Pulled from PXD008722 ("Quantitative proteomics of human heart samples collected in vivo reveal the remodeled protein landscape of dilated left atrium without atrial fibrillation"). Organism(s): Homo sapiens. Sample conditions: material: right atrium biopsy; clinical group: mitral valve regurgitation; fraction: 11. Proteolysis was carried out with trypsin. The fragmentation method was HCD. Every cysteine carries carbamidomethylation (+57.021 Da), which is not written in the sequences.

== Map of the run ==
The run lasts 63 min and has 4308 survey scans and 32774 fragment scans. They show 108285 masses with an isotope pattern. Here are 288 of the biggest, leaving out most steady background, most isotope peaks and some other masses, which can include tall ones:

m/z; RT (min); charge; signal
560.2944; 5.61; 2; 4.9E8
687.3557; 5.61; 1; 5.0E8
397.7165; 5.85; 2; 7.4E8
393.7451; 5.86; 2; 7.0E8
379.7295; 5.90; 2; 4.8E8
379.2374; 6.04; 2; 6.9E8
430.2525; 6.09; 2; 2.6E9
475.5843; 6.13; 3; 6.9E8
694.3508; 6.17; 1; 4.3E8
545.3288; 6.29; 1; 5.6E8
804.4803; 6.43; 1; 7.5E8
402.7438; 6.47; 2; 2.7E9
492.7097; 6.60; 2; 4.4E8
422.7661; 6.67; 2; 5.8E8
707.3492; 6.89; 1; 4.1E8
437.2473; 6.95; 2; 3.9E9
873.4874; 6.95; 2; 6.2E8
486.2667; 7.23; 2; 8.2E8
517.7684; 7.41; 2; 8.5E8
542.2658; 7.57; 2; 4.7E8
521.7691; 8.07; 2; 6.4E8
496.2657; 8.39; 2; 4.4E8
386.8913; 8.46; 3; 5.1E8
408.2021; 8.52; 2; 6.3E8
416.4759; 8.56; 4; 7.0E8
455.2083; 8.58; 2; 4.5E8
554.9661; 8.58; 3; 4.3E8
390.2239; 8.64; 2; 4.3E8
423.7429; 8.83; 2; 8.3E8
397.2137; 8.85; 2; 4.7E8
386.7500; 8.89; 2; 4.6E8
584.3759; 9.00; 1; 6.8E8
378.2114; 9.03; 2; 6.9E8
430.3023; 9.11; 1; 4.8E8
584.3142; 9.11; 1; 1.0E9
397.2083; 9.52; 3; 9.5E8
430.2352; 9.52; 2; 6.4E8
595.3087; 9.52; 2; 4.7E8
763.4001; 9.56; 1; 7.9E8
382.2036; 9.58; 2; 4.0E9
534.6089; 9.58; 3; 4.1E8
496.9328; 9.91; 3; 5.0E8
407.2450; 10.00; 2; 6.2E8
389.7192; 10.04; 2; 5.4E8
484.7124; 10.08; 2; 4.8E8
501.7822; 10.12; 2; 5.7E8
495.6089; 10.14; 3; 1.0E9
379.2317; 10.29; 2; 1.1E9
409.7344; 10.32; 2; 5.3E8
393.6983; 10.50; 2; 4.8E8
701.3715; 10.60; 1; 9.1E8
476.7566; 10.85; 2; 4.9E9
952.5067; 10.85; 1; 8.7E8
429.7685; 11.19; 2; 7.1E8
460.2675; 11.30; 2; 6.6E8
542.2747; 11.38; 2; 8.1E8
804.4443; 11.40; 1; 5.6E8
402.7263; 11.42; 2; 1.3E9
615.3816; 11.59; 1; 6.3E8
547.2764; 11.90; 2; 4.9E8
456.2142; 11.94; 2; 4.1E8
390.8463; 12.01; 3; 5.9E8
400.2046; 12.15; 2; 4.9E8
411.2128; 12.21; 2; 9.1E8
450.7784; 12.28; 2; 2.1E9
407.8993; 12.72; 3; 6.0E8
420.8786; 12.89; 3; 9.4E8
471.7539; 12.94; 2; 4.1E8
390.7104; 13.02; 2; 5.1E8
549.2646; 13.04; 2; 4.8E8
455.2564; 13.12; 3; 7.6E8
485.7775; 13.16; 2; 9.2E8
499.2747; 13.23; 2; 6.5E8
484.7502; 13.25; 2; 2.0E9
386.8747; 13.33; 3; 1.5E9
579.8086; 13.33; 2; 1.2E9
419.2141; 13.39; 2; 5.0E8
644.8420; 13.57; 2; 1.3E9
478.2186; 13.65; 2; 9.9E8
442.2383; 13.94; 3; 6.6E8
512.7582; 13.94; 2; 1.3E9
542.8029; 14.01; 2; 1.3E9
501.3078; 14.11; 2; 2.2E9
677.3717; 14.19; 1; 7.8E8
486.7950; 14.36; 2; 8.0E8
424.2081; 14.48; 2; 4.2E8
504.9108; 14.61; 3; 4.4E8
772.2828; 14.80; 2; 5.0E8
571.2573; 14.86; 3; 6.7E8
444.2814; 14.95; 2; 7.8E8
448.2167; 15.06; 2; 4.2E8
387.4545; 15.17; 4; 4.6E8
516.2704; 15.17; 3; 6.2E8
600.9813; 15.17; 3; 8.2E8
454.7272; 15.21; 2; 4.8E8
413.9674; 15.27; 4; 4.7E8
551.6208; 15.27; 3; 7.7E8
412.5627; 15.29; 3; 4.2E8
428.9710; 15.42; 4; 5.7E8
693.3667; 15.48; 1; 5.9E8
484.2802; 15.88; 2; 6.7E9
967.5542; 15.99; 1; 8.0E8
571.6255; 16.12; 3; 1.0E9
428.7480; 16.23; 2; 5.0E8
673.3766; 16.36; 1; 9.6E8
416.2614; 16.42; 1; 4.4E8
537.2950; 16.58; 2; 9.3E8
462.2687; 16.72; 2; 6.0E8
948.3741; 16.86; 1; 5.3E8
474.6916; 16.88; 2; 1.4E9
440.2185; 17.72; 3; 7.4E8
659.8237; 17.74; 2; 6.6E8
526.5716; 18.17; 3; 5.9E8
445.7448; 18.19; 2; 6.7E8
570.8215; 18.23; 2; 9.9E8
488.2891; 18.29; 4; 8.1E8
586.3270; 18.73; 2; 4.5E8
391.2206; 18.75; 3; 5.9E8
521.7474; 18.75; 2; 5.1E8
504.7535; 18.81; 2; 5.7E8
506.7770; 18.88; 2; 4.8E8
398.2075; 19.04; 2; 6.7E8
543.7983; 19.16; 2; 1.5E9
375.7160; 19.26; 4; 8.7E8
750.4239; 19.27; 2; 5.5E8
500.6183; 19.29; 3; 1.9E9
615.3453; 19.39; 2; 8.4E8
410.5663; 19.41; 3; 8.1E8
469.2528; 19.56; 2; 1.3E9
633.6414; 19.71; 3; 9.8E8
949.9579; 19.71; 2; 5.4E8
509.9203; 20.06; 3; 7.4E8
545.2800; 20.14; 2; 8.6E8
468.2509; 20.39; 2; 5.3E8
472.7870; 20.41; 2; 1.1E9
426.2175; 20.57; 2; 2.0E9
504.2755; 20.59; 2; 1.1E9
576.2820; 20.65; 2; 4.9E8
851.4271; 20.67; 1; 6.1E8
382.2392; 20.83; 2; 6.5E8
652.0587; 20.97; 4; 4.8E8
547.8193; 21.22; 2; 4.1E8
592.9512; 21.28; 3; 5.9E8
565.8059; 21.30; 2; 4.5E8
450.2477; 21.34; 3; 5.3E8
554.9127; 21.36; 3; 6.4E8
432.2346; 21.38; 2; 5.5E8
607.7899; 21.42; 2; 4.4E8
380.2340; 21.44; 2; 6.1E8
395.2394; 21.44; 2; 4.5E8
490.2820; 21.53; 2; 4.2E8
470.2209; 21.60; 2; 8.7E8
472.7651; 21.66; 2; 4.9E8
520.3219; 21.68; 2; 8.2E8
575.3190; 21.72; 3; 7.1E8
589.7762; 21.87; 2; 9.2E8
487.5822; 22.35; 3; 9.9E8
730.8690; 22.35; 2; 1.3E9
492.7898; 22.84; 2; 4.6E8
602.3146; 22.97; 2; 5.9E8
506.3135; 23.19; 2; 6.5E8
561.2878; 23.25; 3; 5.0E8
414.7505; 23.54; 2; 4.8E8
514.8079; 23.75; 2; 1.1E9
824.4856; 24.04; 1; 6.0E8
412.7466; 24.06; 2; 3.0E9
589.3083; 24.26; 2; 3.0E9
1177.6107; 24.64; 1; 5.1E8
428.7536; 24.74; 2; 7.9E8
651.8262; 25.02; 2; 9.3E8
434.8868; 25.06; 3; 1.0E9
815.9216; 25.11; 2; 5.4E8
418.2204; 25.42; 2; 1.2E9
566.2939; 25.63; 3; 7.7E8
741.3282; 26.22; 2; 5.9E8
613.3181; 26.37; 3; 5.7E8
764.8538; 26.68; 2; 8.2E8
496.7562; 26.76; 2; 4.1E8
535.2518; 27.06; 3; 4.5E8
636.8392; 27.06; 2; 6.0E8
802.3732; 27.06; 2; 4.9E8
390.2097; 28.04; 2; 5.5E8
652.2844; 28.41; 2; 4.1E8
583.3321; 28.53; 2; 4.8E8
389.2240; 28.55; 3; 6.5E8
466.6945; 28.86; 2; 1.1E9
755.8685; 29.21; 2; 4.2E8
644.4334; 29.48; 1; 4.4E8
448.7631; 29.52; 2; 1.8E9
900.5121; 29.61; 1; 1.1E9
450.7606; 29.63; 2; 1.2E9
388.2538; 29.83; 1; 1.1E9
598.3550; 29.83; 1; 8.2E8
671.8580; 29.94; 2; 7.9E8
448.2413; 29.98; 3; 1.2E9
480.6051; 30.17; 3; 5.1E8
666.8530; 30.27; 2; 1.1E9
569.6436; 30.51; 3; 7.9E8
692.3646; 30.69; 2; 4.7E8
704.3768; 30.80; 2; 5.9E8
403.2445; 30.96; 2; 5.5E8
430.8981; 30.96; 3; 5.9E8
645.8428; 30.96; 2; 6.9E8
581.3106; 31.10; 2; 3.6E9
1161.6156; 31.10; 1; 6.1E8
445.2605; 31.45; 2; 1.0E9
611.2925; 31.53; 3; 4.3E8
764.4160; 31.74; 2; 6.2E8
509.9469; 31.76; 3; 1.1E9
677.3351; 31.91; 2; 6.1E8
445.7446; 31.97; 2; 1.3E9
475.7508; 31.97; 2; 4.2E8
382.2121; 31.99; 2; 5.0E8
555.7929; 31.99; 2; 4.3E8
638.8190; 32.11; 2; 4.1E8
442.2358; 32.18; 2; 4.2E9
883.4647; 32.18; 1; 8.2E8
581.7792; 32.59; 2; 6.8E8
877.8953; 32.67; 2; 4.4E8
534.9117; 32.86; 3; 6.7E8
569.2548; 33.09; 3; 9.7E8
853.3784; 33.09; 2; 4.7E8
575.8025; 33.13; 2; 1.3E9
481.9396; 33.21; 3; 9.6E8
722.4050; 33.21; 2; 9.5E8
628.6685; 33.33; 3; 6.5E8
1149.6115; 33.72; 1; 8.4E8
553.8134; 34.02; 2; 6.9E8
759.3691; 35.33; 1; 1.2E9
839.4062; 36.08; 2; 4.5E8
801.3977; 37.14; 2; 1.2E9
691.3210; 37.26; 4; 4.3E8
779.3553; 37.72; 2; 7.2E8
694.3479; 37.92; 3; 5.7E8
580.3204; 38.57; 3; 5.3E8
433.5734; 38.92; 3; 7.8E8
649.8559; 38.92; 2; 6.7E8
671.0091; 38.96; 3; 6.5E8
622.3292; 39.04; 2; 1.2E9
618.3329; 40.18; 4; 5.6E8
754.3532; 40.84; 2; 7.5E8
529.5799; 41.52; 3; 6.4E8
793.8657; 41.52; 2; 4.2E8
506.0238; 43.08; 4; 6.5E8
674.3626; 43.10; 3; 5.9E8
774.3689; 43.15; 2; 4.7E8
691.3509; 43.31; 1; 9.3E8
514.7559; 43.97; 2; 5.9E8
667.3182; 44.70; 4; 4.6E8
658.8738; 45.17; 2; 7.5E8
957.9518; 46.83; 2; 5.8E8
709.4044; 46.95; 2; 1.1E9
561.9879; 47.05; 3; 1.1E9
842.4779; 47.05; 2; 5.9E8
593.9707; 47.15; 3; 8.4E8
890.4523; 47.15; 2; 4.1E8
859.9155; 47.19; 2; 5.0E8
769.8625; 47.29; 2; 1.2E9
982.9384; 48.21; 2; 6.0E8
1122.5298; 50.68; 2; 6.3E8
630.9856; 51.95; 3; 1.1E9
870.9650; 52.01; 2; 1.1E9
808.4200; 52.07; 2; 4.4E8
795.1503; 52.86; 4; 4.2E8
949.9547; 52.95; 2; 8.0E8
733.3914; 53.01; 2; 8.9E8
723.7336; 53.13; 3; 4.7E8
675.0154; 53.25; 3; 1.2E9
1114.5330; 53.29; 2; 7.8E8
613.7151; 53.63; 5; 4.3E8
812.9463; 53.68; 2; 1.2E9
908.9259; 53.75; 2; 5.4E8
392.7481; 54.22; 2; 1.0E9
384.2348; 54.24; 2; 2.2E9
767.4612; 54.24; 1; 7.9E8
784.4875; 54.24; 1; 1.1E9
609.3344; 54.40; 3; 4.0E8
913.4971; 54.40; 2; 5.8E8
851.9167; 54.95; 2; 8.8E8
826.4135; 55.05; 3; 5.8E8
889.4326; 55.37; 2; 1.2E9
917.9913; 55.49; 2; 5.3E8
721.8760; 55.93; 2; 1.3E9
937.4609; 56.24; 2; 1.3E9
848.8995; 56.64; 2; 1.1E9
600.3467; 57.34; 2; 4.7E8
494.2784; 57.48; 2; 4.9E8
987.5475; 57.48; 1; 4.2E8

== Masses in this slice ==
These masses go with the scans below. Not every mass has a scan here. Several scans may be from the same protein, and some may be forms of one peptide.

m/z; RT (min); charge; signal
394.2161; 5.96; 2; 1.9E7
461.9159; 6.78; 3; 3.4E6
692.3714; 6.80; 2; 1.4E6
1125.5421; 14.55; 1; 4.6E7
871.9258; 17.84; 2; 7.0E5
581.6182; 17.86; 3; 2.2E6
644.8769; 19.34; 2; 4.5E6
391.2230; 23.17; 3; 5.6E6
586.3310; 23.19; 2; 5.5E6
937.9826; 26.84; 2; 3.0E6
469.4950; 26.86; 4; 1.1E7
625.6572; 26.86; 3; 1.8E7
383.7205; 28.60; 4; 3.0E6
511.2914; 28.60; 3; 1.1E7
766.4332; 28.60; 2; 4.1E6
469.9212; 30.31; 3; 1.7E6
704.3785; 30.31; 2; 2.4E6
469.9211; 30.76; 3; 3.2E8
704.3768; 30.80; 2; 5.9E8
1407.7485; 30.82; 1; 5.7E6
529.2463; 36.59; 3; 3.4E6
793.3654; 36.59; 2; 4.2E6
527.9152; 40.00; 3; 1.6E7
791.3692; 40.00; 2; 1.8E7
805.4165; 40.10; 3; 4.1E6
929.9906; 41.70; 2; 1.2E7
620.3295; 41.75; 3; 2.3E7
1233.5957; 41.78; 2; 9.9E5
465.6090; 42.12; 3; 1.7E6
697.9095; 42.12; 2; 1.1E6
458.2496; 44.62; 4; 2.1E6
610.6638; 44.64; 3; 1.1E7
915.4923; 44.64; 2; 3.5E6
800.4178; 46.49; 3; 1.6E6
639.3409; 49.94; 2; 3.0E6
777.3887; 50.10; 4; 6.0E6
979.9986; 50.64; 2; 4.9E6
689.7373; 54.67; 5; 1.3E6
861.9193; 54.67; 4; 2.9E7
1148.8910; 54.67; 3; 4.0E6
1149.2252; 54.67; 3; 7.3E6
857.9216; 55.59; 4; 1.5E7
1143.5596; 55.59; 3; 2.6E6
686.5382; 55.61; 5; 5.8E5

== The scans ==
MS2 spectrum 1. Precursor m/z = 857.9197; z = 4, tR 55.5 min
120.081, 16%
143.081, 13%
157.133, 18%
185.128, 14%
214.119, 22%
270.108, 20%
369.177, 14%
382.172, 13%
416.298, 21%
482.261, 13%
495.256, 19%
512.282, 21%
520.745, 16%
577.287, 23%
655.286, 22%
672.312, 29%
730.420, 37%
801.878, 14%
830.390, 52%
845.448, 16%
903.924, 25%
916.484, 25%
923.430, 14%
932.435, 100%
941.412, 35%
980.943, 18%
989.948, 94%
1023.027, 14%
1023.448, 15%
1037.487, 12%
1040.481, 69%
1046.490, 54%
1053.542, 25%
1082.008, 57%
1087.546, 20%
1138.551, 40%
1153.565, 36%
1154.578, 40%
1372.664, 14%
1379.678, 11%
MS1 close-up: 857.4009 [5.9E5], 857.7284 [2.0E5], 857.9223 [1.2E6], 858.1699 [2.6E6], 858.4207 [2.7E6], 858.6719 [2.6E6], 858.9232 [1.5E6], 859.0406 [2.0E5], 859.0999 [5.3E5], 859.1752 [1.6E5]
Peak assignments: y3 416.298, y6 730.420, y7 845.448, y8 916.484, y9 1053.542, y12 1372.664, y14^2 801.878, y15^2 830.390, y16^2 903.924, y17^2 932.435, y18^2 989.948, y19^2 1046.490, y20^2 1082.008, y21^2 1138.551, b2 143.081, b3 214.119, b6 512.282, b7 672.312, b10 941.412, b11 1040.481, b12 1153.565, y17-H2O^2 923.430, y18-H2O^2 980.943, y19-H2O^2 1037.487, b5-NH3 382.172, b6-NH3 495.256, b7-NH3 655.286, b11-NH3 1023.448, int. LA-CO 157.133, int. LA 185.128, int. PGD 270.108, int. PGDV 369.177, int. PGDVI 482.261, immonium F 120.081, b12 isotope 1154.578
Best candidate: AAAANLCPGDVILAIDGFGTESMTHADAQDRIK
Confidence in the match: 0.99
From: PDZ and LIM domain protein 3 (PDLIM3, Q53GG5)

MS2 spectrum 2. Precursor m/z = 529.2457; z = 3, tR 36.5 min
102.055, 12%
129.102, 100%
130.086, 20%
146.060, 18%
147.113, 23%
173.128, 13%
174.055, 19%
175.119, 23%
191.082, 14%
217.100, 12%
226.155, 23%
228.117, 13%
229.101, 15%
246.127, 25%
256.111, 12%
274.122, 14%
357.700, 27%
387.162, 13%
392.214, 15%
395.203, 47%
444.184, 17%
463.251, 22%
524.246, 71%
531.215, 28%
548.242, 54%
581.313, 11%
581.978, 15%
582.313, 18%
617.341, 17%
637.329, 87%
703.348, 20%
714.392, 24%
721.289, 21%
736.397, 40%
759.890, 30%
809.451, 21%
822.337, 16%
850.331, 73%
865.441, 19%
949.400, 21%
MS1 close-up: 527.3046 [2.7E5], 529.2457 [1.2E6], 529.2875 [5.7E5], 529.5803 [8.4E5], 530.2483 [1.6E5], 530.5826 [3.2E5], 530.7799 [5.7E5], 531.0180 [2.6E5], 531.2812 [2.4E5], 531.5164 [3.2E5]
Peak assignments: y1 175.119, y3 395.203, y4 524.246, y5 637.329, y6 736.397, y7 865.441, b3 387.162, b4 444.184, b5 531.215, b6 721.289, b7 850.331, b8 949.400, a7 822.337, immonium E 102.055
Best candidate: RDDGSW[+3.9949]EVIEGYR
Confidence in the match: 0.90
From: Glutamate dehydrogenase 1, mitochondrial (GLUD1, P00367) (or a close relative)

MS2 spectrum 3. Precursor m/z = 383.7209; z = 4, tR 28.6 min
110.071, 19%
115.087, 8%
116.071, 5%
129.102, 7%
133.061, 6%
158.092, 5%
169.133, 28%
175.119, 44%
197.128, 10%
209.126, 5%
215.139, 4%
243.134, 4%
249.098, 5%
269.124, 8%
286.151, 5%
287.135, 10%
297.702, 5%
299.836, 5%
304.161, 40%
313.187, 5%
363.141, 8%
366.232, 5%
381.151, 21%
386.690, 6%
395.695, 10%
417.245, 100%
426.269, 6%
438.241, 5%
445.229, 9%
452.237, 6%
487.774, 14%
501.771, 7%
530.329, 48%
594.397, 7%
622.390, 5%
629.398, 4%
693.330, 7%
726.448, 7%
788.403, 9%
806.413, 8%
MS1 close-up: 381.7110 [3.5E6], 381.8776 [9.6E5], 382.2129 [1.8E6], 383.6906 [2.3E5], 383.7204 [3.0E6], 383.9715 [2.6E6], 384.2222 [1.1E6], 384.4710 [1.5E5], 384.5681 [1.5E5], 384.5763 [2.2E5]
Peak assignments: y1 175.119, y2 304.161, y3 417.245, y3^2 209.126, y4 530.329, y5 629.398, y6 726.448, b3 381.151, b6 693.330, b7 806.413, b8^2 452.237, b9^2 501.771, y1-NH3 158.092, y2-H2O 286.151, y2-NH3 287.135, b3-H2O 363.141, b7-H2O 788.403, int. PV-CO 169.133, int. PV 197.128, int. IE-CO 215.139, int. IE 243.134, int. PSK 313.187, int. PSKI 426.269, int. PSKIPV 622.390, immonium H 110.071
Best candidate: DQHPSKIPVIIER
Confidence in the match: 0.99
From: Microtubule-associated protein 1 light chain 3 alpha (MAP1LC3A, Q9H492)

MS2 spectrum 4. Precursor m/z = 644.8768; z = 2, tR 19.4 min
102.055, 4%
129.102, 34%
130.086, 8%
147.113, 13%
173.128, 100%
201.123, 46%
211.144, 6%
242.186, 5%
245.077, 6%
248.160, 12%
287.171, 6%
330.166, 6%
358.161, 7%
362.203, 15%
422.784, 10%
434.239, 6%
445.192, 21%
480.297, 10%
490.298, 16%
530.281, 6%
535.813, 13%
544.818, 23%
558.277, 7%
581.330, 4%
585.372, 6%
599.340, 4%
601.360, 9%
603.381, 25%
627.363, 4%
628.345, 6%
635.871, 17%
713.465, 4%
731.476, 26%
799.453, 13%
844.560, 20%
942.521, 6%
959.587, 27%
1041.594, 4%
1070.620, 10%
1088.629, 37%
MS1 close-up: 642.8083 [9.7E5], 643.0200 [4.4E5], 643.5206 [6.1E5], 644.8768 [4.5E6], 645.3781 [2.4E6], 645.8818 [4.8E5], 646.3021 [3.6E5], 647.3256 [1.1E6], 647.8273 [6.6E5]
Peak assignments: y1 147.113, y2 248.160, y3 362.203, y4 490.298, y5 603.381, y6 731.476, y7 844.560, y7^2 422.784, y8 959.587, y8^2 480.297, y9 1088.629, y9^2 544.818, y10^2 601.360, b2 201.123, b3 330.166, b4 445.192, b5 558.277, b7 799.453, b9 1041.594, y1-H2O 129.102, y1-NH3 130.086, y5-H2O 585.372, y6-H2O 713.465, y9-H2O 1070.620, y9-H2O^2 535.813, a2 173.128, a5 530.281, precursor-H2O^2 635.871, int. LK 242.186, int. ED 245.077, int. LED 358.161, immonium E 102.055
Best candidate: SLEDLKLKNTK
Confidence in the match: 0.99
From: Desmoplakin (DSP, P15924)

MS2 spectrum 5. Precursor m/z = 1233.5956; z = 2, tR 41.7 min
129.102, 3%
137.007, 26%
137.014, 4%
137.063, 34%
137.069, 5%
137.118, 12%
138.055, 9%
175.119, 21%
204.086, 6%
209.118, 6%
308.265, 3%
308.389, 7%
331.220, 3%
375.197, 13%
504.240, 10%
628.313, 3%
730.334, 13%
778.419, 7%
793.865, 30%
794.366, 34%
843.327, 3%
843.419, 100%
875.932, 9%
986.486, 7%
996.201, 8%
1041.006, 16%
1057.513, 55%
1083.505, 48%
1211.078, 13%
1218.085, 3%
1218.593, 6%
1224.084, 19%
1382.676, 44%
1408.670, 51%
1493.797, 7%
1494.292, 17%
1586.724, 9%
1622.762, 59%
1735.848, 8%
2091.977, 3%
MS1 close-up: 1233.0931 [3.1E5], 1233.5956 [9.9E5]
Peak assignments: y1 175.119, y3 375.197, y4 504.240, y6 730.334, y7 843.419, y9 1057.513, y12 1382.676, y15^2 875.932, y19^2 1041.006, b11 1083.505, b14 1408.670, b16 1622.762, b17 1735.848, b9-H2O 794.366, precursor-H2O^2 1224.084
Best candidate: ASPEAASTPRDPIDVDLPEEAER at M+1
Confidence in the match: 0.90
From: Protein PML (PML, P29590)

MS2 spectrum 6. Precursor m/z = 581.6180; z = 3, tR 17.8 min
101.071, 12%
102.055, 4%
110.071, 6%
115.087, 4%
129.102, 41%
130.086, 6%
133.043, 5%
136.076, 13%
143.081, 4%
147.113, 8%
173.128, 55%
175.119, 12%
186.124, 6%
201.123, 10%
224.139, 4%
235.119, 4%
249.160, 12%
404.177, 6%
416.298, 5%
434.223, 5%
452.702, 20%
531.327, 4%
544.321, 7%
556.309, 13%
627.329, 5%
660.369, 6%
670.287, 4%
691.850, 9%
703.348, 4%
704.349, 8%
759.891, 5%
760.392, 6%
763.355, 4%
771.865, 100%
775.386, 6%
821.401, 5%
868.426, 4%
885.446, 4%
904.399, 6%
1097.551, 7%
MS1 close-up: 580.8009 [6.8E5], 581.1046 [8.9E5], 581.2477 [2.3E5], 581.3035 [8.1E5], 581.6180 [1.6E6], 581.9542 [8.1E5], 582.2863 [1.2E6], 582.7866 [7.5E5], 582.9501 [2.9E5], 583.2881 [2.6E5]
Peak assignments: y1 175.119, y5 544.321, y6 704.349, y7 775.386, y11 1097.551, y12^2 627.329, y13^2 691.850, y14^2 771.865, y15^2 821.401, b2 201.123, y14-NH3^2 763.355, a2 173.128, int. AA-CO 115.087, int. AA 143.081, immonium Q 101.071, immonium E 102.055, immonium C(cam) 133.043
Best candidate: TVCERPGPAACAQVAR
Confidence in the match: 0.99
From: Ubiquitin carboxyl-terminal hydrolase 35 (USP35, Q9P2H5)

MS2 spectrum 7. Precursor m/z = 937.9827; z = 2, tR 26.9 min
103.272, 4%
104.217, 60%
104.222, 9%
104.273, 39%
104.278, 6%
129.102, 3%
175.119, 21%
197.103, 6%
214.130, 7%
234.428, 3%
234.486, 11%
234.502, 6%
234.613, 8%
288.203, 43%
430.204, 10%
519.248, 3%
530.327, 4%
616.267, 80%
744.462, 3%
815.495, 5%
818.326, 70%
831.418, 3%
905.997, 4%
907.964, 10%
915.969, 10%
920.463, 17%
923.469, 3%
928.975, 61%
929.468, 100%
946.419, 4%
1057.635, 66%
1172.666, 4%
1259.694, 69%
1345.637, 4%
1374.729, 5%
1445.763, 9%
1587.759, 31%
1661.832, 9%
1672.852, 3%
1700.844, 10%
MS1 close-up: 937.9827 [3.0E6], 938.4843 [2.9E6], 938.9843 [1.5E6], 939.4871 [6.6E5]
Peak assignments: y1 175.119, y2 288.203, y4 530.327, y6 744.462, y7 815.495, y9 1057.635, y10 1172.666, y11 1259.694, y12 1374.729, y13 1445.763, y15 1661.832, y15^2 831.418, b2 214.130, b4 430.204, b6 616.267, b8 818.326, b9 946.419, b13 1345.637, b15 1587.759, b16 1700.844, b2-NH3 197.103, a16 1672.852, precursor-H2O^2 928.975, precursor-NH3^2 929.468
Best candidate: GRSEADSDKNATILELR
Confidence in the match: 0.99
From: Desmoplakin (DSP, P15924)

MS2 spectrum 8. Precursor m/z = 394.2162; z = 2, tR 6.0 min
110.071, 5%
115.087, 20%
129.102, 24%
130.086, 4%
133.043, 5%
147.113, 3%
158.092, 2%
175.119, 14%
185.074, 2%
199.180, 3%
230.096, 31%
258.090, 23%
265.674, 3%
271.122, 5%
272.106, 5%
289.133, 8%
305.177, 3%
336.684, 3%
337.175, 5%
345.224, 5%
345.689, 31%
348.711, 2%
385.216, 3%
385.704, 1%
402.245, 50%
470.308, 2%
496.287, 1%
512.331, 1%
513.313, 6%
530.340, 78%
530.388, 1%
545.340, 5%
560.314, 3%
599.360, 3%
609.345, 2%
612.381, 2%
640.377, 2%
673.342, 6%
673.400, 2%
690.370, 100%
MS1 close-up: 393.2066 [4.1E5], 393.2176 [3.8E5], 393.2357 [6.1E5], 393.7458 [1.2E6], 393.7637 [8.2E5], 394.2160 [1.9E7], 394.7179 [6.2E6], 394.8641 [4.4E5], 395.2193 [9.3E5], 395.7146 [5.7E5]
Peak assignments: y1 175.119, y3 345.224, y4 402.245, y5 530.340, y5^2 265.674, y6 690.370, y6^2 345.689, b2 258.090, y1-NH3 158.092, y5-NH3 513.313, y6-NH3 673.342, y6-NH3^2 337.175, a2 230.096, precursor-NH3^2 385.704, int. CK 289.133, immonium C(cam) 133.043
Best candidate: PCKGGIR
Confidence in the match: 0.99
From: Glutamate dehydrogenase 1, mitochondrial (GLUD1, P00367) (or a close relative)

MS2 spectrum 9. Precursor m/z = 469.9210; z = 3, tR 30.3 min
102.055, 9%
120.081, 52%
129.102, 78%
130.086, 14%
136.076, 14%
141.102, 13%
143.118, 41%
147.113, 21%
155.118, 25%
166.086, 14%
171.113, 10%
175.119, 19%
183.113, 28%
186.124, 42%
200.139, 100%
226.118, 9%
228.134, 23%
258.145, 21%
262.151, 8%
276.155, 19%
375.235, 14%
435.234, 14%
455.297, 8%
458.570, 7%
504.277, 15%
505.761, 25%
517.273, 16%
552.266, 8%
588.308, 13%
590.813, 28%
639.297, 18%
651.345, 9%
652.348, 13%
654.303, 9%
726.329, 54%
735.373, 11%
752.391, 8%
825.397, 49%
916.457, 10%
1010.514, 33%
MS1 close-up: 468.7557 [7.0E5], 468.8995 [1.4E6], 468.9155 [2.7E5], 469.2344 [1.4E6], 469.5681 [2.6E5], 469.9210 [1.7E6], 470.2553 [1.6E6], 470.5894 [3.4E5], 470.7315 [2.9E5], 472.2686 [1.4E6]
Peak assignments: y1 147.113, y2 276.155, y4 552.266, y5 639.297, y6 726.329, y7 825.397, y9 1010.514, y9^2 505.761, y11^2 590.813, b2 228.134, y1-H2O 129.102, y1-NH3 130.086, y2-H2O 258.145, a2 200.139, int. LG-CO 143.118, int. LG 171.113, int. GK 186.124, immonium E 102.055, immonium F 120.081
Best candidate: NLGIGKVSSFEEK
Confidence in the match: 0.99
From: Malate dehydrogenase, mitochondrial (MDH2, P40926)
Probable second peptide in the scan: VM[+15.9949]DKYTFELSR (3+, m/z 468.90): y1 175.119, y2 262.151, y3 375.235, y4 504.277, y5 651.345, y6 752.391

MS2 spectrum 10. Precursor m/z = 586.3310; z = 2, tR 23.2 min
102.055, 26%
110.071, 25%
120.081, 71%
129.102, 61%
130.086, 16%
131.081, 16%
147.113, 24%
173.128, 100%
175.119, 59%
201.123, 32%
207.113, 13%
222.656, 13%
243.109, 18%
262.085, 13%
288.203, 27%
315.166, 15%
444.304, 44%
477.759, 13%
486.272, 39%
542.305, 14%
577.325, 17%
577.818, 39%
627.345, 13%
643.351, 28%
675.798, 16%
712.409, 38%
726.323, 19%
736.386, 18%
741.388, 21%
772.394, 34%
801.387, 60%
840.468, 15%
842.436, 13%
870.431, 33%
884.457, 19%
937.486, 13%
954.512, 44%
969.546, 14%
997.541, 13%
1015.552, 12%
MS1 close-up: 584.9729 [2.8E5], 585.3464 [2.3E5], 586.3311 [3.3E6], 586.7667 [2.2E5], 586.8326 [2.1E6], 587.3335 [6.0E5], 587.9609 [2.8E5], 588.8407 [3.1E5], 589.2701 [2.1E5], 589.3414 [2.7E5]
Peak assignments: y1 175.119, y2 288.203, y3 444.304, y8^2 486.272, b2 201.123, b3 315.166, b8 884.457, b9 997.541, y4-NH3 542.305, y6-NH3 712.409, y7-NH3 840.468, y8-NH3 954.512, y8-NH3^2 477.759, a2 173.128, a9 969.546, precursor-H2O^2 577.325, precursor-NH3^2 577.818, int. NQ 243.109
Best candidate: SINQGLDRLR
Confidence in the match: 0.99
From: Alpha-2-macroglobulin receptor-associated protein (LRPAP1, P30533)

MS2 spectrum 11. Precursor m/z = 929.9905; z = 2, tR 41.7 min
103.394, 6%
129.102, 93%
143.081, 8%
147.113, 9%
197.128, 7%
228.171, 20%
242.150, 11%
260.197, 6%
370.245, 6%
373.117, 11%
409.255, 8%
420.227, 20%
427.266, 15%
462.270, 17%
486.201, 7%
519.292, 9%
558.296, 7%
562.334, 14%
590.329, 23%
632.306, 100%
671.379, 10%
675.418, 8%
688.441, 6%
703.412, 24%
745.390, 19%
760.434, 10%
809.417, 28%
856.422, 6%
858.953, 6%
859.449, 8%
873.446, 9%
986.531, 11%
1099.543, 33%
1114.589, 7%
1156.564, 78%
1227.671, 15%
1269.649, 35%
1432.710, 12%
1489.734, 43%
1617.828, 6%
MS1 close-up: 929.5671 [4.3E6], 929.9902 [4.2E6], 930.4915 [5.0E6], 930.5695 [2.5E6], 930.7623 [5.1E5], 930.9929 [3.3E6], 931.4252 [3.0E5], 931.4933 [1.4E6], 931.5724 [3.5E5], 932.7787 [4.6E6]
Peak assignments: y1 147.113, y2 260.197, y3 420.227, y5 632.306, y6 745.390, y7 873.446, y9 1099.543, y10 1156.564, y11 1269.649, y12 1432.710, y13 1489.734, y14 1617.828, y14^2 809.417, y15^2 858.953, b2 143.081, b3 242.150, b4 370.245, b5 427.266, b6 590.329, b7 703.412, b8 760.434, b10 986.531, b11 1114.589, b12 1227.671, y1-H2O 129.102, y7-NH3 856.422, b5-H2O 409.255, a6 562.334, a7 675.418, int. VK 228.171, int. PDC 373.117, int. KGYL 462.270, int. LPDC 486.201, y15^2 isotope 859.449
Best candidate: AAVKGYLGPEQLPDCLK
Confidence in the match: 0.99
From: Malate dehydrogenase, mitochondrial (MDH2, P40926)

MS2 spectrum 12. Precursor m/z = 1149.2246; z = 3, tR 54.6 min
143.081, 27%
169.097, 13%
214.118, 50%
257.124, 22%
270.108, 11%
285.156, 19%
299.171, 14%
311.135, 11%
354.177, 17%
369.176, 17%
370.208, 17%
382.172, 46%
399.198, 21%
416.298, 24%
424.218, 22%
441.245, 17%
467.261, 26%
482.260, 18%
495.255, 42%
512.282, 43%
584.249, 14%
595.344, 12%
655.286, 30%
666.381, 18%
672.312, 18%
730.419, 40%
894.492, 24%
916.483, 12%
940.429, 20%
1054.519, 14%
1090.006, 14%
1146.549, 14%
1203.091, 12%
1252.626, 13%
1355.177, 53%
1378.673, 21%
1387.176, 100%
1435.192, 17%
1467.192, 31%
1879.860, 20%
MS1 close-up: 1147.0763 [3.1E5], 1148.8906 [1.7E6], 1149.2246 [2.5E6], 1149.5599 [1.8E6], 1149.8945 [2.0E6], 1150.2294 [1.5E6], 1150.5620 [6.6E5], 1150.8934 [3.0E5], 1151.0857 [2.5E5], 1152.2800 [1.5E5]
Peak assignments: y3 416.298, y6 730.419, y8 916.483, y17 1879.860, y17^2 940.429, y20^2 1090.006, y21^2 1146.549, y22^2 1203.091, y23^2 1252.626, y26^2 1387.176, y27^2 1467.192, b2 143.081, b3 214.118, b4 285.156, b5 399.198, b6 512.282, b7 672.312, y26-CH4SO^2 1355.177, y26-NH3^2 1378.673, y27-CH4SO^2 1435.192, b5-NH3 382.172, b6-NH3 495.255, b7-NH3 655.286, int. AAN 257.124, int. PGD 270.108, int. ANL 299.171, int. PGDV 369.176, int. AANL 370.208, int. PGDVI 482.260, int. PGDVIL 595.344
Best candidate: AAAANLCPGDVILAIDGFGTESM[+15.9949]THADAQDRIK at M+1
Confidence in the match: 0.90
From: PDZ and LIM domain protein 3 (PDLIM3, Q53GG5)

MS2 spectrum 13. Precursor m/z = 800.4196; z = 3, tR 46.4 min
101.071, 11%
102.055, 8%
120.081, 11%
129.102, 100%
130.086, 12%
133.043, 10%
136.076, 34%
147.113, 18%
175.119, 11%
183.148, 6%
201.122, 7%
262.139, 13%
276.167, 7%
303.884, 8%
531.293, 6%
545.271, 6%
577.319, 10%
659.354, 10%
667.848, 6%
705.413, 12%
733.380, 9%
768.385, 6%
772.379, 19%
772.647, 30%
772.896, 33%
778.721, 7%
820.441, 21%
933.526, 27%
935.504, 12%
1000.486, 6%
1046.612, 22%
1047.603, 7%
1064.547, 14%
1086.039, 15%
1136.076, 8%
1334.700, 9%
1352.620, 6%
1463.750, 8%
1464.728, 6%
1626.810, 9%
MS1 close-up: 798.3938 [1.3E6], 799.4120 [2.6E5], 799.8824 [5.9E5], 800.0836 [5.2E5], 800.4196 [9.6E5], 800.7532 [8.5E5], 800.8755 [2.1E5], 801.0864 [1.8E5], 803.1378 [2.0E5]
Peak assignments: y1 147.113, y2 262.139, y5 577.319, y6 705.413, y7 820.441, y8 933.526, y9 1046.612, y11 1334.700, y11^2 667.848, y12 1463.750, y13 1626.810, y18^2 1086.039, b5 531.293, b6 659.354, b8 935.504, b9 1064.547, b11 1352.620, y1-H2O 129.102, y1-NH3 130.086, int. VT 201.122, immonium Q 101.071, immonium E 102.055, immonium C(cam) 133.043, immonium Y 136.076
Best candidate: KVTAMQLYECQLIDKTTLDK at M+1
Confidence in the match: 0.99
From: Desmoplakin (DSP, P15924)

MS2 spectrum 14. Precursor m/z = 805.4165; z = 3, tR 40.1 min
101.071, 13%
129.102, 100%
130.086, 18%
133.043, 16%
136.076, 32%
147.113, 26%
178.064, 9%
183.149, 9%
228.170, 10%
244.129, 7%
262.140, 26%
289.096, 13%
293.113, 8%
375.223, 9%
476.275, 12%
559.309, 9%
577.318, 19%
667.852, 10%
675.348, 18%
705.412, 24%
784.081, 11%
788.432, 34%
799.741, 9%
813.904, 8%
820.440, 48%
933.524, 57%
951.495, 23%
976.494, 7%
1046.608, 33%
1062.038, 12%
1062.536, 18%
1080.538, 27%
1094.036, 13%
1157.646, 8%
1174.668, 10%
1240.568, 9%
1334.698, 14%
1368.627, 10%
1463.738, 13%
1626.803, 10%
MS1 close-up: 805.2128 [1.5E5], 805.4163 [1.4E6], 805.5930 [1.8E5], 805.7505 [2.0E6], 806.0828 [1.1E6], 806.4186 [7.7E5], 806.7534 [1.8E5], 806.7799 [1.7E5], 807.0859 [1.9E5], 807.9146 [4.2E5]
Peak assignments: y1 147.113, y2 262.140, y3 375.223, y4 476.275, y5 577.318, y6 705.412, y7 820.440, y8 933.524, y9 1046.608, y10 1174.668, y11 1334.698, y11^2 667.852, y12 1463.738, y13 1626.803, y13^2 813.904, y18^2 1094.036, b2 228.170, b6 675.348, b7 788.432, b8 951.495, b9 1080.538, b10 1240.568, b11 1368.627, y1-H2O 129.102, y1-NH3 130.086, y2-H2O 244.129, y5-H2O 559.309, y10-NH3 1157.646, y18-CH4SO^2 1062.038, b9-H2O 1062.536, precursor-CH4SO^3 784.081, precursor-NH3^3 799.741, int. CQ 289.096, int. YE 293.113, immonium Q 101.071, immonium C(cam) 133.043, immonium Y 136.076
Best candidate: KVTAM[+15.9949]QLYECQLIDKTTLDK
Confidence in the match: 0.99
From: Desmoplakin (DSP, P15924)

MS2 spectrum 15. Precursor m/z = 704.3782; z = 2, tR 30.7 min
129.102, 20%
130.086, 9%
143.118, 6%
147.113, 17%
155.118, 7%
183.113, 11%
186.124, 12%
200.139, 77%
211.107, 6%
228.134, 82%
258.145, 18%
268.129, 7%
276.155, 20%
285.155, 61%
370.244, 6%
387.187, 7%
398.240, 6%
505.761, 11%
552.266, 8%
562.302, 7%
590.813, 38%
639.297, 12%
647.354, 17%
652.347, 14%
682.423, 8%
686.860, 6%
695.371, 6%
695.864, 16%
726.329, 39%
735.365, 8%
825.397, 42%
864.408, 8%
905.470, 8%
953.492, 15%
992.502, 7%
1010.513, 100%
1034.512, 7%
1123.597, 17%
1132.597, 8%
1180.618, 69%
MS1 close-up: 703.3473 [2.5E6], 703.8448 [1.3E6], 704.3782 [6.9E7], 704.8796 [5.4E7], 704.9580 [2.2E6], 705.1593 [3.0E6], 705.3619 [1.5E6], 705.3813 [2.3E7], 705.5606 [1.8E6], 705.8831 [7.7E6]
The same neutral mass as scan 9, at another charge and at about the same time. The peaks in common include scan 9's y2, y4, y5, y6, y7, y9, y9^2 and y11^2.
Peak assignments: y1 147.113, y2 276.155, y4 552.266, y5 639.297, y6 726.329, y7 825.397, y8 953.492, y9 1010.513, y9^2 505.761, y10 1123.597, y10^2 562.302, y11 1180.618, y11^2 590.813, y12^2 647.354, b2 228.134, b3 285.155, b4 398.240, b7 682.423, b11 1132.597, y1-H2O 129.102, y1-NH3 130.086, y2-H2O 258.145, y3-H2O 387.187, y9-H2O 992.502, b2-NH3 211.107, b3-NH3 268.129, a2 200.139, a4 370.244, precursor-H2O^2 695.371, precursor-NH3^2 695.864, int. GK 186.124
Best candidate: NLGIGKVSSFEEK
Confidence in the match: 0.99
From: Malate dehydrogenase, mitochondrial (MDH2, P40926)

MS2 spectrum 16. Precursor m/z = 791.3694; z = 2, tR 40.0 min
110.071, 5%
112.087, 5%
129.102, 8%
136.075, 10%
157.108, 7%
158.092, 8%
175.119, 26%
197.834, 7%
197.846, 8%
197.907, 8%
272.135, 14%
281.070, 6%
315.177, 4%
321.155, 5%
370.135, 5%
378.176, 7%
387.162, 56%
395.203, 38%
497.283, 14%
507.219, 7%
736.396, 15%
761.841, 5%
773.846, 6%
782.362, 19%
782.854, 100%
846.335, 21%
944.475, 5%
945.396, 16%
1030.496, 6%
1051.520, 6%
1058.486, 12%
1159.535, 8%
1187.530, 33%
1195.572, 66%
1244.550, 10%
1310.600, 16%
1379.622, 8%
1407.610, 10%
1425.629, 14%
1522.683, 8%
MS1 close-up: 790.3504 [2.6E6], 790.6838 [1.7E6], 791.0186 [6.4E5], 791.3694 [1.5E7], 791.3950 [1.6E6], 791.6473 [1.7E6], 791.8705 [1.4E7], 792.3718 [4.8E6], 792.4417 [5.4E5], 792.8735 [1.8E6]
Against scan 2, the neutral mass is about 3.99 Da lighter. The peaks in common include that scan's b3, y1, y3 and y6. Moved by the same mass: scan 2's b7 to 846.335, b8 to 945.396.
Peak assignments: y1 175.119, y3 395.203, y6 736.396, y8 1051.520, y10 1195.572, y11 1310.600, y12 1425.629, b2 272.135, b3 387.162, b7 846.335, b8 945.396, b9 1058.486, b10 1187.530, b11 1244.550, b12 1407.610, y1-H2O 157.108, y1-NH3 158.092, y2-NH3 321.155, y3-NH3 378.176, y4-NH3 507.219, b3-NH3 370.135, a9 1030.496, a10 1159.535, a12 1379.622, precursor-H2O^2 782.362, precursor-NH3^2 782.854, immonium R-NH3 112.087, immonium Y 136.075
Best candidate: RDDGSWEVIEGYR
Confidence in the match: 0.99
From: Glutamate dehydrogenase 1, mitochondrial (GLUD1, P00367) (or a close relative)

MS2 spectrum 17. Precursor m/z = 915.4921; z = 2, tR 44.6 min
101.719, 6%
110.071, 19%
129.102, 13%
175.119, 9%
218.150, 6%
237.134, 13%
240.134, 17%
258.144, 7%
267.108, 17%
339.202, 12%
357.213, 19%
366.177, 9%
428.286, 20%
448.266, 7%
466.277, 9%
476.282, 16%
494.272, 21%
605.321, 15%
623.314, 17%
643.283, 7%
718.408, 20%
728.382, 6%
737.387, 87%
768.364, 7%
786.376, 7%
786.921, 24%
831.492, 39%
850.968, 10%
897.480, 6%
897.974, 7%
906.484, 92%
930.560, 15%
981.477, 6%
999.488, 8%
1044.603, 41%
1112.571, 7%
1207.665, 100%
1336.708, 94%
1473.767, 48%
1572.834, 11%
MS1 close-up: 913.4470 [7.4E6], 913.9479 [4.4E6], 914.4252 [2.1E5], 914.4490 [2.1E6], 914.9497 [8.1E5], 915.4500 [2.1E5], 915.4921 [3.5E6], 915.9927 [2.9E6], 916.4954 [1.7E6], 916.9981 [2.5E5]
Peak assignments: y1 175.119, y4 476.282, y5 605.321, y6 718.408, y7 831.492, y8 930.560, y9 1044.603, y10 1207.665, y11 1336.708, y12 1473.767, y12^2 737.387, y13 1572.834, y13^2 786.921, y14^2 850.968, b2 258.144, b3 357.213, b4 494.272, b5 623.314, b6 786.376, b8 999.488, b9 1112.571, b12^2 728.382, b2-H2O 240.134, b3-H2O 339.202, b6-H2O 768.364, b8-H2O 981.477, a4 466.277, precursor-H2O^2 906.484, int. VH 237.134, int. HE 267.108, int. VHE 366.177, immonium H 110.071
Best candidate: EKVHEYNVLLETLSR
Confidence in the match: 0.99
From: Alpha-2-macroglobulin receptor-associated protein (LRPAP1, P30533)

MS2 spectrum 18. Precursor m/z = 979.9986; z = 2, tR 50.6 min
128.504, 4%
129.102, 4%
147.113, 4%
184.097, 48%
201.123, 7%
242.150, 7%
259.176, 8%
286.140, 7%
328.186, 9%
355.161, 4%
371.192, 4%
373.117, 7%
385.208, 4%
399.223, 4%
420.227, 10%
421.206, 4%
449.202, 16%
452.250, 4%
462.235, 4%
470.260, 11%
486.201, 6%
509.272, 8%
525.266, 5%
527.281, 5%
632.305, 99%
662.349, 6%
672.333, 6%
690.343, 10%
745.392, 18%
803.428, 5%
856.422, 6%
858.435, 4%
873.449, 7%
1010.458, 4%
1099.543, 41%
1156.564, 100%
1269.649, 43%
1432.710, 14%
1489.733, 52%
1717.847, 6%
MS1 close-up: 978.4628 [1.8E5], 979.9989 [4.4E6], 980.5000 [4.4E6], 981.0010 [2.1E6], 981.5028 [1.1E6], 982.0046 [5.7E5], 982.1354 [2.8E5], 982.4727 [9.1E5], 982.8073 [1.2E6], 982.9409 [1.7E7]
Compared with scan 11, the neutral mass is about 100.02 Da heavier. The peaks in common include that scan's y5, y6, y7, y9, y10, y11, y12 and y13. Shifted by that mass: that scan's b4 to 470.260, b5 to 527.281, b6 to 690.343, b7 to 803.428, y14 to 1717.847.
Peak assignments: y1 147.113, y3 420.227, y5 632.305, y6 745.392, y7 873.449, y9 1099.543, y10 1156.564, y11 1269.649, y12 1432.710, y13 1489.733, y14 1717.847, b3 242.150, b4 470.260, b5 527.281, b6 690.343, b7 803.428, y1-H2O 129.102, y7-NH3 856.422, b4-H2O 452.250, b5-H2O 509.272, b6-H2O 672.333, a6 662.349, int. K[+100.0160]G 286.140, int. VK[+100.0160] 328.186, int. PEQ 355.161, int. EQL 371.192, int. PDC 373.117, int. VK[+100.0160]G 385.208, int. AVK[+100.0160] 399.223, int. K[+100.0160]GY 449.202, int. LPDC 486.201
Best candidate: AAVK[+100.0160]GYLGPEQLPDCLK
Confidence in the match: 0.90
From: Malate dehydrogenase, mitochondrial (MDH2, P40926)

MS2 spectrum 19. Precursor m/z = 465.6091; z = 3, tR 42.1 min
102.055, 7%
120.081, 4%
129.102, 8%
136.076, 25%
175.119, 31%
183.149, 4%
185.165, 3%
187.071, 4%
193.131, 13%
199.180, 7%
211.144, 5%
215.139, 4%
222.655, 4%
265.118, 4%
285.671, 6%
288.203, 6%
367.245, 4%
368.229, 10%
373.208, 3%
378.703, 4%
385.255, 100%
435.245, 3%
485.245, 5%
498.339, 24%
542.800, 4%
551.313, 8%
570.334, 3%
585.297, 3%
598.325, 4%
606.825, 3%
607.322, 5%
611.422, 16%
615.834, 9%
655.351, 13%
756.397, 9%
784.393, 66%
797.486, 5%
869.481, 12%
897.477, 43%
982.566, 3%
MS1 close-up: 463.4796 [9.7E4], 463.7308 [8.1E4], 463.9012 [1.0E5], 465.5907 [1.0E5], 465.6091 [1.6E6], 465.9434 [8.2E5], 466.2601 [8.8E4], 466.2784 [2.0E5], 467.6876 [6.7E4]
Peak assignments: y1 175.119, y2 288.203, y3 385.255, y3^2 193.131, y4 498.339, y5 611.422, y7 797.486, b4 485.245, b5 598.325, b6 655.351, b7 784.393, b8 897.477, y3-H2O 367.245, y3-NH3 368.229, a5 570.334, a7 756.397, a8 869.481, int. IP-CO 183.149, int. GE 187.071, int. IP 211.144, immonium E 102.055
Best candidate: AQRELGELIPLR
Confidence in the match: 0.99
From: Nuclear mitotic apparatus protein 1 (NUMA1, Q14980)

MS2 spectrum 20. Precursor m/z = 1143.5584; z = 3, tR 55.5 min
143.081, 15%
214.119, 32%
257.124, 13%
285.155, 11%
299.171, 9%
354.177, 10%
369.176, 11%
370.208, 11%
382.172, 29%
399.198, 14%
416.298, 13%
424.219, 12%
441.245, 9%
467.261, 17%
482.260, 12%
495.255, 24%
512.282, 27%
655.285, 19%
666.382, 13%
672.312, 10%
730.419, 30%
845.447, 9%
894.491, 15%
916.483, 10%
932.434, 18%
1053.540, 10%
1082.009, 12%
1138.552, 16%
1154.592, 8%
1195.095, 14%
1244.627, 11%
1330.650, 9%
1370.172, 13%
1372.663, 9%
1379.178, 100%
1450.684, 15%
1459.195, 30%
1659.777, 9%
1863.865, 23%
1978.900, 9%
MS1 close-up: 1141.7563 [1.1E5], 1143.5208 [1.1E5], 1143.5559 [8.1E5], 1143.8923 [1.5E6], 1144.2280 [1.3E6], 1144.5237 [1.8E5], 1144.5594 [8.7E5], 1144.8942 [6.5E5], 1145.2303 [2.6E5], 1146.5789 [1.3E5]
Same neutral mass as scan 1, at another charge and at about the same time. The peaks in common include that scan's y6, y7, y8, y9, y12, y17^2, y20^2 and y21^2.
Peak assignments: y3 416.298, y6 730.419, y7 845.447, y8 916.483, y9 1053.540, y10 1154.592, y12 1372.663, y15 1659.777, y17 1863.865, y17^2 932.434, y18 1978.900, y20^2 1082.009, y21^2 1138.552, y22^2 1195.095, y23^2 1244.627, y25^2 1330.650, y26^2 1379.178, y27^2 1459.195, b2 143.081, b3 214.119, b4 285.155, b5 399.198, b6 512.282, b7 672.312, y26-H2O^2 1370.172, y27-NH3^2 1450.684, b5-NH3 382.172, b6-NH3 495.255, b7-NH3 655.285, int. AAN 257.124, int. ANL 299.171, int. PGDV 369.176, int. AANL 370.208, int. PGDVI 482.260
Best candidate: AAAANLCPGDVILAIDGFGTESMTHADAQDRIK
Confidence in the match: 0.99
From: PDZ and LIM domain protein 3 (PDLIM3, Q53GG5)

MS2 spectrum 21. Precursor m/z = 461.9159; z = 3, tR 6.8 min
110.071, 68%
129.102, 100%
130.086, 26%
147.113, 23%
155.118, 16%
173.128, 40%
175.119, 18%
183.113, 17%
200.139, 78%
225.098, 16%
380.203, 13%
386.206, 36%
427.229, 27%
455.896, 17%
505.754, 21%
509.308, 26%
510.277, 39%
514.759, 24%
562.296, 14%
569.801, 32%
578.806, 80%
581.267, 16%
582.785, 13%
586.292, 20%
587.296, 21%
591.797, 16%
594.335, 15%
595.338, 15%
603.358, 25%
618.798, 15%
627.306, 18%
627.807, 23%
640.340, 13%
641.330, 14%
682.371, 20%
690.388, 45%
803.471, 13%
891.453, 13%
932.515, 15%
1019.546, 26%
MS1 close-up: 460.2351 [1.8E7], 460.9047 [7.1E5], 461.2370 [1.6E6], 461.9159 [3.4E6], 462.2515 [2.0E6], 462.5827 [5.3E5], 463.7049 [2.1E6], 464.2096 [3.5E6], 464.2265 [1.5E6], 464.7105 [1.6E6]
Peak assignments: y1 147.113, y5 603.358, y6 690.388, y7 803.471, y8 932.515, y9 1019.546, y9^2 510.277, y10^2 578.806, y10^3 386.206, b5 581.267, y1-H2O 129.102, y1-NH3 130.086, y10-H2O^2 569.801, a2 200.139, int. HS 225.098, immonium H 110.071
Best candidate: NLHSEISGKRDK
Confidence in the match: 0.99
From: Desmoplakin (DSP, P15924)

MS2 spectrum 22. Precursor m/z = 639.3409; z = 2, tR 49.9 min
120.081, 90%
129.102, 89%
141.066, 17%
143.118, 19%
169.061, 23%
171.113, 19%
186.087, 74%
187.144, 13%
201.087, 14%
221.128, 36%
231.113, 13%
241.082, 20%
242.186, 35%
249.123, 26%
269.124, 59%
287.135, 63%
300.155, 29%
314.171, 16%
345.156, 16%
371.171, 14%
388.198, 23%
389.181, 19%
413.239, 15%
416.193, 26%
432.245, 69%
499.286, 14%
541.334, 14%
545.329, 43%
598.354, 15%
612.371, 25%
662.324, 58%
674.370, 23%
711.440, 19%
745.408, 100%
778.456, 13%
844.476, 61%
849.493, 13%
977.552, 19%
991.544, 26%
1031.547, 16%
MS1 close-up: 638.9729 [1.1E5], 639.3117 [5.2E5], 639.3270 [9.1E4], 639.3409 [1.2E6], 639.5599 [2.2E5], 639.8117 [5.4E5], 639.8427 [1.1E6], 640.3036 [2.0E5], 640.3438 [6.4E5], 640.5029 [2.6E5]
Peak assignments: y4 432.245, y5 545.329, y6 674.370, y7 745.408, y8 844.476, y9 991.544, b2 186.087, b3 287.135, b10 1031.547, b2-NH3 169.061, b3-H2O 269.124, b4-H2O 416.193, int. VA-CO 143.118, int. VA 171.113, int. AE 201.087, int. TF-CO 221.128, int. TF-H2O 231.113, int. LK 242.186, int. TF 249.123, int. VAE 300.155, int. AEL 314.171, int. VAEL 413.239, immonium F 120.081
Best candidate: ANTFVAELKGLD
Confidence in the match: 0.99
From: Malate dehydrogenase, mitochondrial (MDH2, P40926)

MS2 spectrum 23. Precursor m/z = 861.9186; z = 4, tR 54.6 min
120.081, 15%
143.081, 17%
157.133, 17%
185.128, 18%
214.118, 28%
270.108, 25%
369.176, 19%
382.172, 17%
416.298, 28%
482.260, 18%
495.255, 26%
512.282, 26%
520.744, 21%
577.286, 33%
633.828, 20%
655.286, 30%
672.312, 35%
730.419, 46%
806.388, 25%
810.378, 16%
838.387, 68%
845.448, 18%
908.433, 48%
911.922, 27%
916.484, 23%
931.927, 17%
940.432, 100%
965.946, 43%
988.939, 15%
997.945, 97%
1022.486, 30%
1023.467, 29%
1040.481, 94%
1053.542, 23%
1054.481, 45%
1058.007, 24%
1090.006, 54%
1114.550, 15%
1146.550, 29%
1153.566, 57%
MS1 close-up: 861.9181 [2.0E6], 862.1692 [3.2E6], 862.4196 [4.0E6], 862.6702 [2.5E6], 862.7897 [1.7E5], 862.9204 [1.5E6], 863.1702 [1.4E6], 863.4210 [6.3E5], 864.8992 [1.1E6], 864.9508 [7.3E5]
Relative to scan 20, this peptide measures about 15.99 Da heavier. Recurring here: that scan's b3, b6, b7, y3, y6, y7, y8 and y9. Moved by the same mass, divided by the ion's charge: that scan's y17^2 to 940.432, y20^2 to 1090.006, y21^2 to 1146.550.
Peak assignments: y3 416.298, y6 730.419, y7 845.448, y8 916.484, y9 1053.542, y15^2 838.387, y16^2 911.922, y17^2 940.432, y18^2 997.945, y19^2 1054.481, y20^2 1090.006, y21^2 1146.550, b2 143.081, b3 214.118, b6 512.282, b7 672.312, b11 1040.481, b12 1153.566, y15-CH4SO^2 806.388, y17-CH4SO^2 908.433, y17-NH3^2 931.927, y18-CH4SO^2 965.946, y18-H2O^2 988.939, y19-CH4SO^2 1022.486, y20-CH4SO^2 1058.007, y21-CH4SO^2 1114.550, b5-NH3 382.172, b6-NH3 495.255, b7-NH3 655.286, int. LA-CO 157.133, int. LA 185.128, int. PGD 270.108, int. PGDV 369.176, int. PGDVI 482.260, immonium F 120.081
Best candidate: AAAANLCPGDVILAIDGFGTESM[+15.9949]THADAQDRIK
Confidence in the match: 0.99
From: PDZ and LIM domain protein 3 (PDLIM3, Q53GG5)

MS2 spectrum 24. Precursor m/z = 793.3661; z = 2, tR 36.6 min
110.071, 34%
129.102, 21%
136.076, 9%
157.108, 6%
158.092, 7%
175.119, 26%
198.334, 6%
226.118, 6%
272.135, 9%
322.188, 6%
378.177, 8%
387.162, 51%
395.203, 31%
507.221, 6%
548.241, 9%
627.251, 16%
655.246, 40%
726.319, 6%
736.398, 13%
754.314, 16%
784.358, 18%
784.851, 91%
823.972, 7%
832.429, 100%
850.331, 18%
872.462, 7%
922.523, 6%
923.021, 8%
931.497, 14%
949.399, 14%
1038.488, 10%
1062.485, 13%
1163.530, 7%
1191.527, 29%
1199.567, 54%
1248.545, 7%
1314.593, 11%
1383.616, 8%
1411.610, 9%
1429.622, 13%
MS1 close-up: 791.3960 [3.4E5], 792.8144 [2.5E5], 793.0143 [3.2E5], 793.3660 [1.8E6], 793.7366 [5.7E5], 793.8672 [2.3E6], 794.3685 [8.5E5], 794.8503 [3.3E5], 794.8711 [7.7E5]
Same neutral mass as scan 2, at another charge and at about the same time. Shared peaks include scan 2's b3, b7, b8, y1, y3 and y6.
Peak assignments: y1 175.119, y3 395.203, y6 736.398, y10 1199.567, y11 1314.593, y12 1429.622, b2 272.135, b3 387.162, b7 850.331, b8 949.399, b9 1062.485, b10 1191.527, b11 1248.545, b12 1411.610, y1-H2O 157.108, y1-NH3 158.092, y3-NH3 378.177, y4-NH3 507.221, y8-NH3 1038.488, a10 1163.530, a12 1383.616, precursor-H2O^2 784.358, precursor-NH3^2 784.851, immonium Y 136.076
Best candidate: RDDGSW[+3.9949]EVIEGYR
Confidence in the match: 0.85
Alternatives: another sequence or form, probability 0.15
From: Glutamate dehydrogenase 1, mitochondrial (GLUD1, P00367) (or a close relative)

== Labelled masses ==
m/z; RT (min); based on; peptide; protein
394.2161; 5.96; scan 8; PCKGGIR; GLUD1 (or a close relative)
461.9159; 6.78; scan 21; NLHSEISGKRDK; DSP
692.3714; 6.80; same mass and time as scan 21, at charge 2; NLHSEISGKRDK; DSP
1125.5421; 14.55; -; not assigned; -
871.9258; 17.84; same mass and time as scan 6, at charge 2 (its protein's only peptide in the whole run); TVCERPGPAACAQVAR; USP35 (rests on one peptide)
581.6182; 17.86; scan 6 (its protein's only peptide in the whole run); TVCERPGPAACAQVAR; USP35 (rests on one peptide)
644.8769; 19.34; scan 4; SLEDLKLKNTK; DSP
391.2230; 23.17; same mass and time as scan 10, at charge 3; SINQGLDRLR; LRPAP1
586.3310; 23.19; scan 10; SINQGLDRLR; LRPAP1
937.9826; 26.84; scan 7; GRSEADSDKNATILELR; DSP
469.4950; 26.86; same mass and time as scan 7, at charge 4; GRSEADSDKNATILELR; DSP
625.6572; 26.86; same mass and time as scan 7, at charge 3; GRSEADSDKNATILELR; DSP
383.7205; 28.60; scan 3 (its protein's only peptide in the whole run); DQHPSKIPVIIER; MAP1LC3A (rests on one peptide)
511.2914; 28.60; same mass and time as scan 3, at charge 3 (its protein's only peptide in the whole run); DQHPSKIPVIIER; MAP1LC3A (rests on one peptide)
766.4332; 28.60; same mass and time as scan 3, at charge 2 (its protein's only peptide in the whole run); DQHPSKIPVIIER; MAP1LC3A (rests on one peptide)
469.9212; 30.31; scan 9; NLGIGKVSSFEEK; MDH2
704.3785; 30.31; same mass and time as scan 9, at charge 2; NLGIGKVSSFEEK; MDH2
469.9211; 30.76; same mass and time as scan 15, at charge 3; NLGIGKVSSFEEK; MDH2
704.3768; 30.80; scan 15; NLGIGKVSSFEEK; MDH2
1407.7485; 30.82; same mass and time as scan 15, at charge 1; NLGIGKVSSFEEK; MDH2
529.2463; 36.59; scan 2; RDDGSW[+3.9949]EVIEGYR; GLUD1 (or a close relative)
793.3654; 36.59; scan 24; RDDGSW[+3.9949]EVIEGYR; GLUD1 (or a close relative)
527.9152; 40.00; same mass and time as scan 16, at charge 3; RDDGSWEVIEGYR; GLUD1 (or a close relative)
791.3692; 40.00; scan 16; RDDGSWEVIEGYR; GLUD1 (or a close relative)
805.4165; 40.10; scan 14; KVTAM[+15.9949]QLYECQLIDKTTLDK; DSP
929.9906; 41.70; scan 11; AAVKGYLGPEQLPDCLK; MDH2
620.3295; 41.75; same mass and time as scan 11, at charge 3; AAVKGYLGPEQLPDCLK; MDH2
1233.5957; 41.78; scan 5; ASPEAASTPRDPIDVDLPEEAER at M+1; PML
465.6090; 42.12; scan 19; AQRELGELIPLR; NUMA1
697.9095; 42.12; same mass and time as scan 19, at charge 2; AQRELGELIPLR; NUMA1
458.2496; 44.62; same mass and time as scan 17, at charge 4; EKVHEYNVLLETLSR; LRPAP1
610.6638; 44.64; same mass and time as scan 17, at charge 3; EKVHEYNVLLETLSR; LRPAP1
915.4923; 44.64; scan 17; EKVHEYNVLLETLSR; LRPAP1
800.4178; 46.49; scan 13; KVTAMQLYECQLIDKTTLDK at M+1; DSP
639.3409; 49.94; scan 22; ANTFVAELKGLD; MDH2
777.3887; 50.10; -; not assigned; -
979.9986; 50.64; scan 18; AAVK[+100.0160]GYLGPEQLPDCLK; MDH2
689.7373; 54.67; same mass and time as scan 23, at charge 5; AAAANLCPGDVILAIDGFGTESM[+15.9949]THADAQDRIK; PDLIM3
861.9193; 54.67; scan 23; AAAANLCPGDVILAIDGFGTESM[+15.9949]THADAQDRIK; PDLIM3
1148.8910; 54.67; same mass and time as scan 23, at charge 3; AAAANLCPGDVILAIDGFGTESM[+15.9949]THADAQDRIK; PDLIM3
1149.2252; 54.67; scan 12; AAAANLCPGDVILAIDGFGTESM[+15.9949]THADAQDRIK at M+1; PDLIM3
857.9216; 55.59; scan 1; AAAANLCPGDVILAIDGFGTESMTHADAQDRIK; PDLIM3
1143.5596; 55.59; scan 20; AAAANLCPGDVILAIDGFGTESMTHADAQDRIK; PDLIM3
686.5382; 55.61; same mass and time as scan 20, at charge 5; AAAANLCPGDVILAIDGFGTESMTHADAQDRIK; PDLIM3

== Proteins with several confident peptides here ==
- Scans 2, 8, 16 and 24: 2 peptides of Glutamate dehydrogenase 1, mitochondrial (GLUD1, P00367). These scans cover residues 124-136 and 145-151 of its 558 residues. Each could also come from a close relative.
- Scans 4, 7, 13, 14 and 21: 4 peptides of Desmoplakin (DSP, P15924). These scans cover residues 932-943, 1023-1033, 1737-1753 and 1974-1993 of its 2871 residues.
- Scans 9, 11, 15, 18 and 22: 3 peptides of Malate dehydrogenase, mitochondrial (MDH2, P40926). These scans cover residues 75-91, 177-188 and 302-314 of its 338 residues.
- Scans 10 and 17: 2 peptides of Alpha-2-macroglobulin receptor-associated protein (LRPAP1, P30533). These scans cover residues 181-195 and 230-239 of its 357 residues.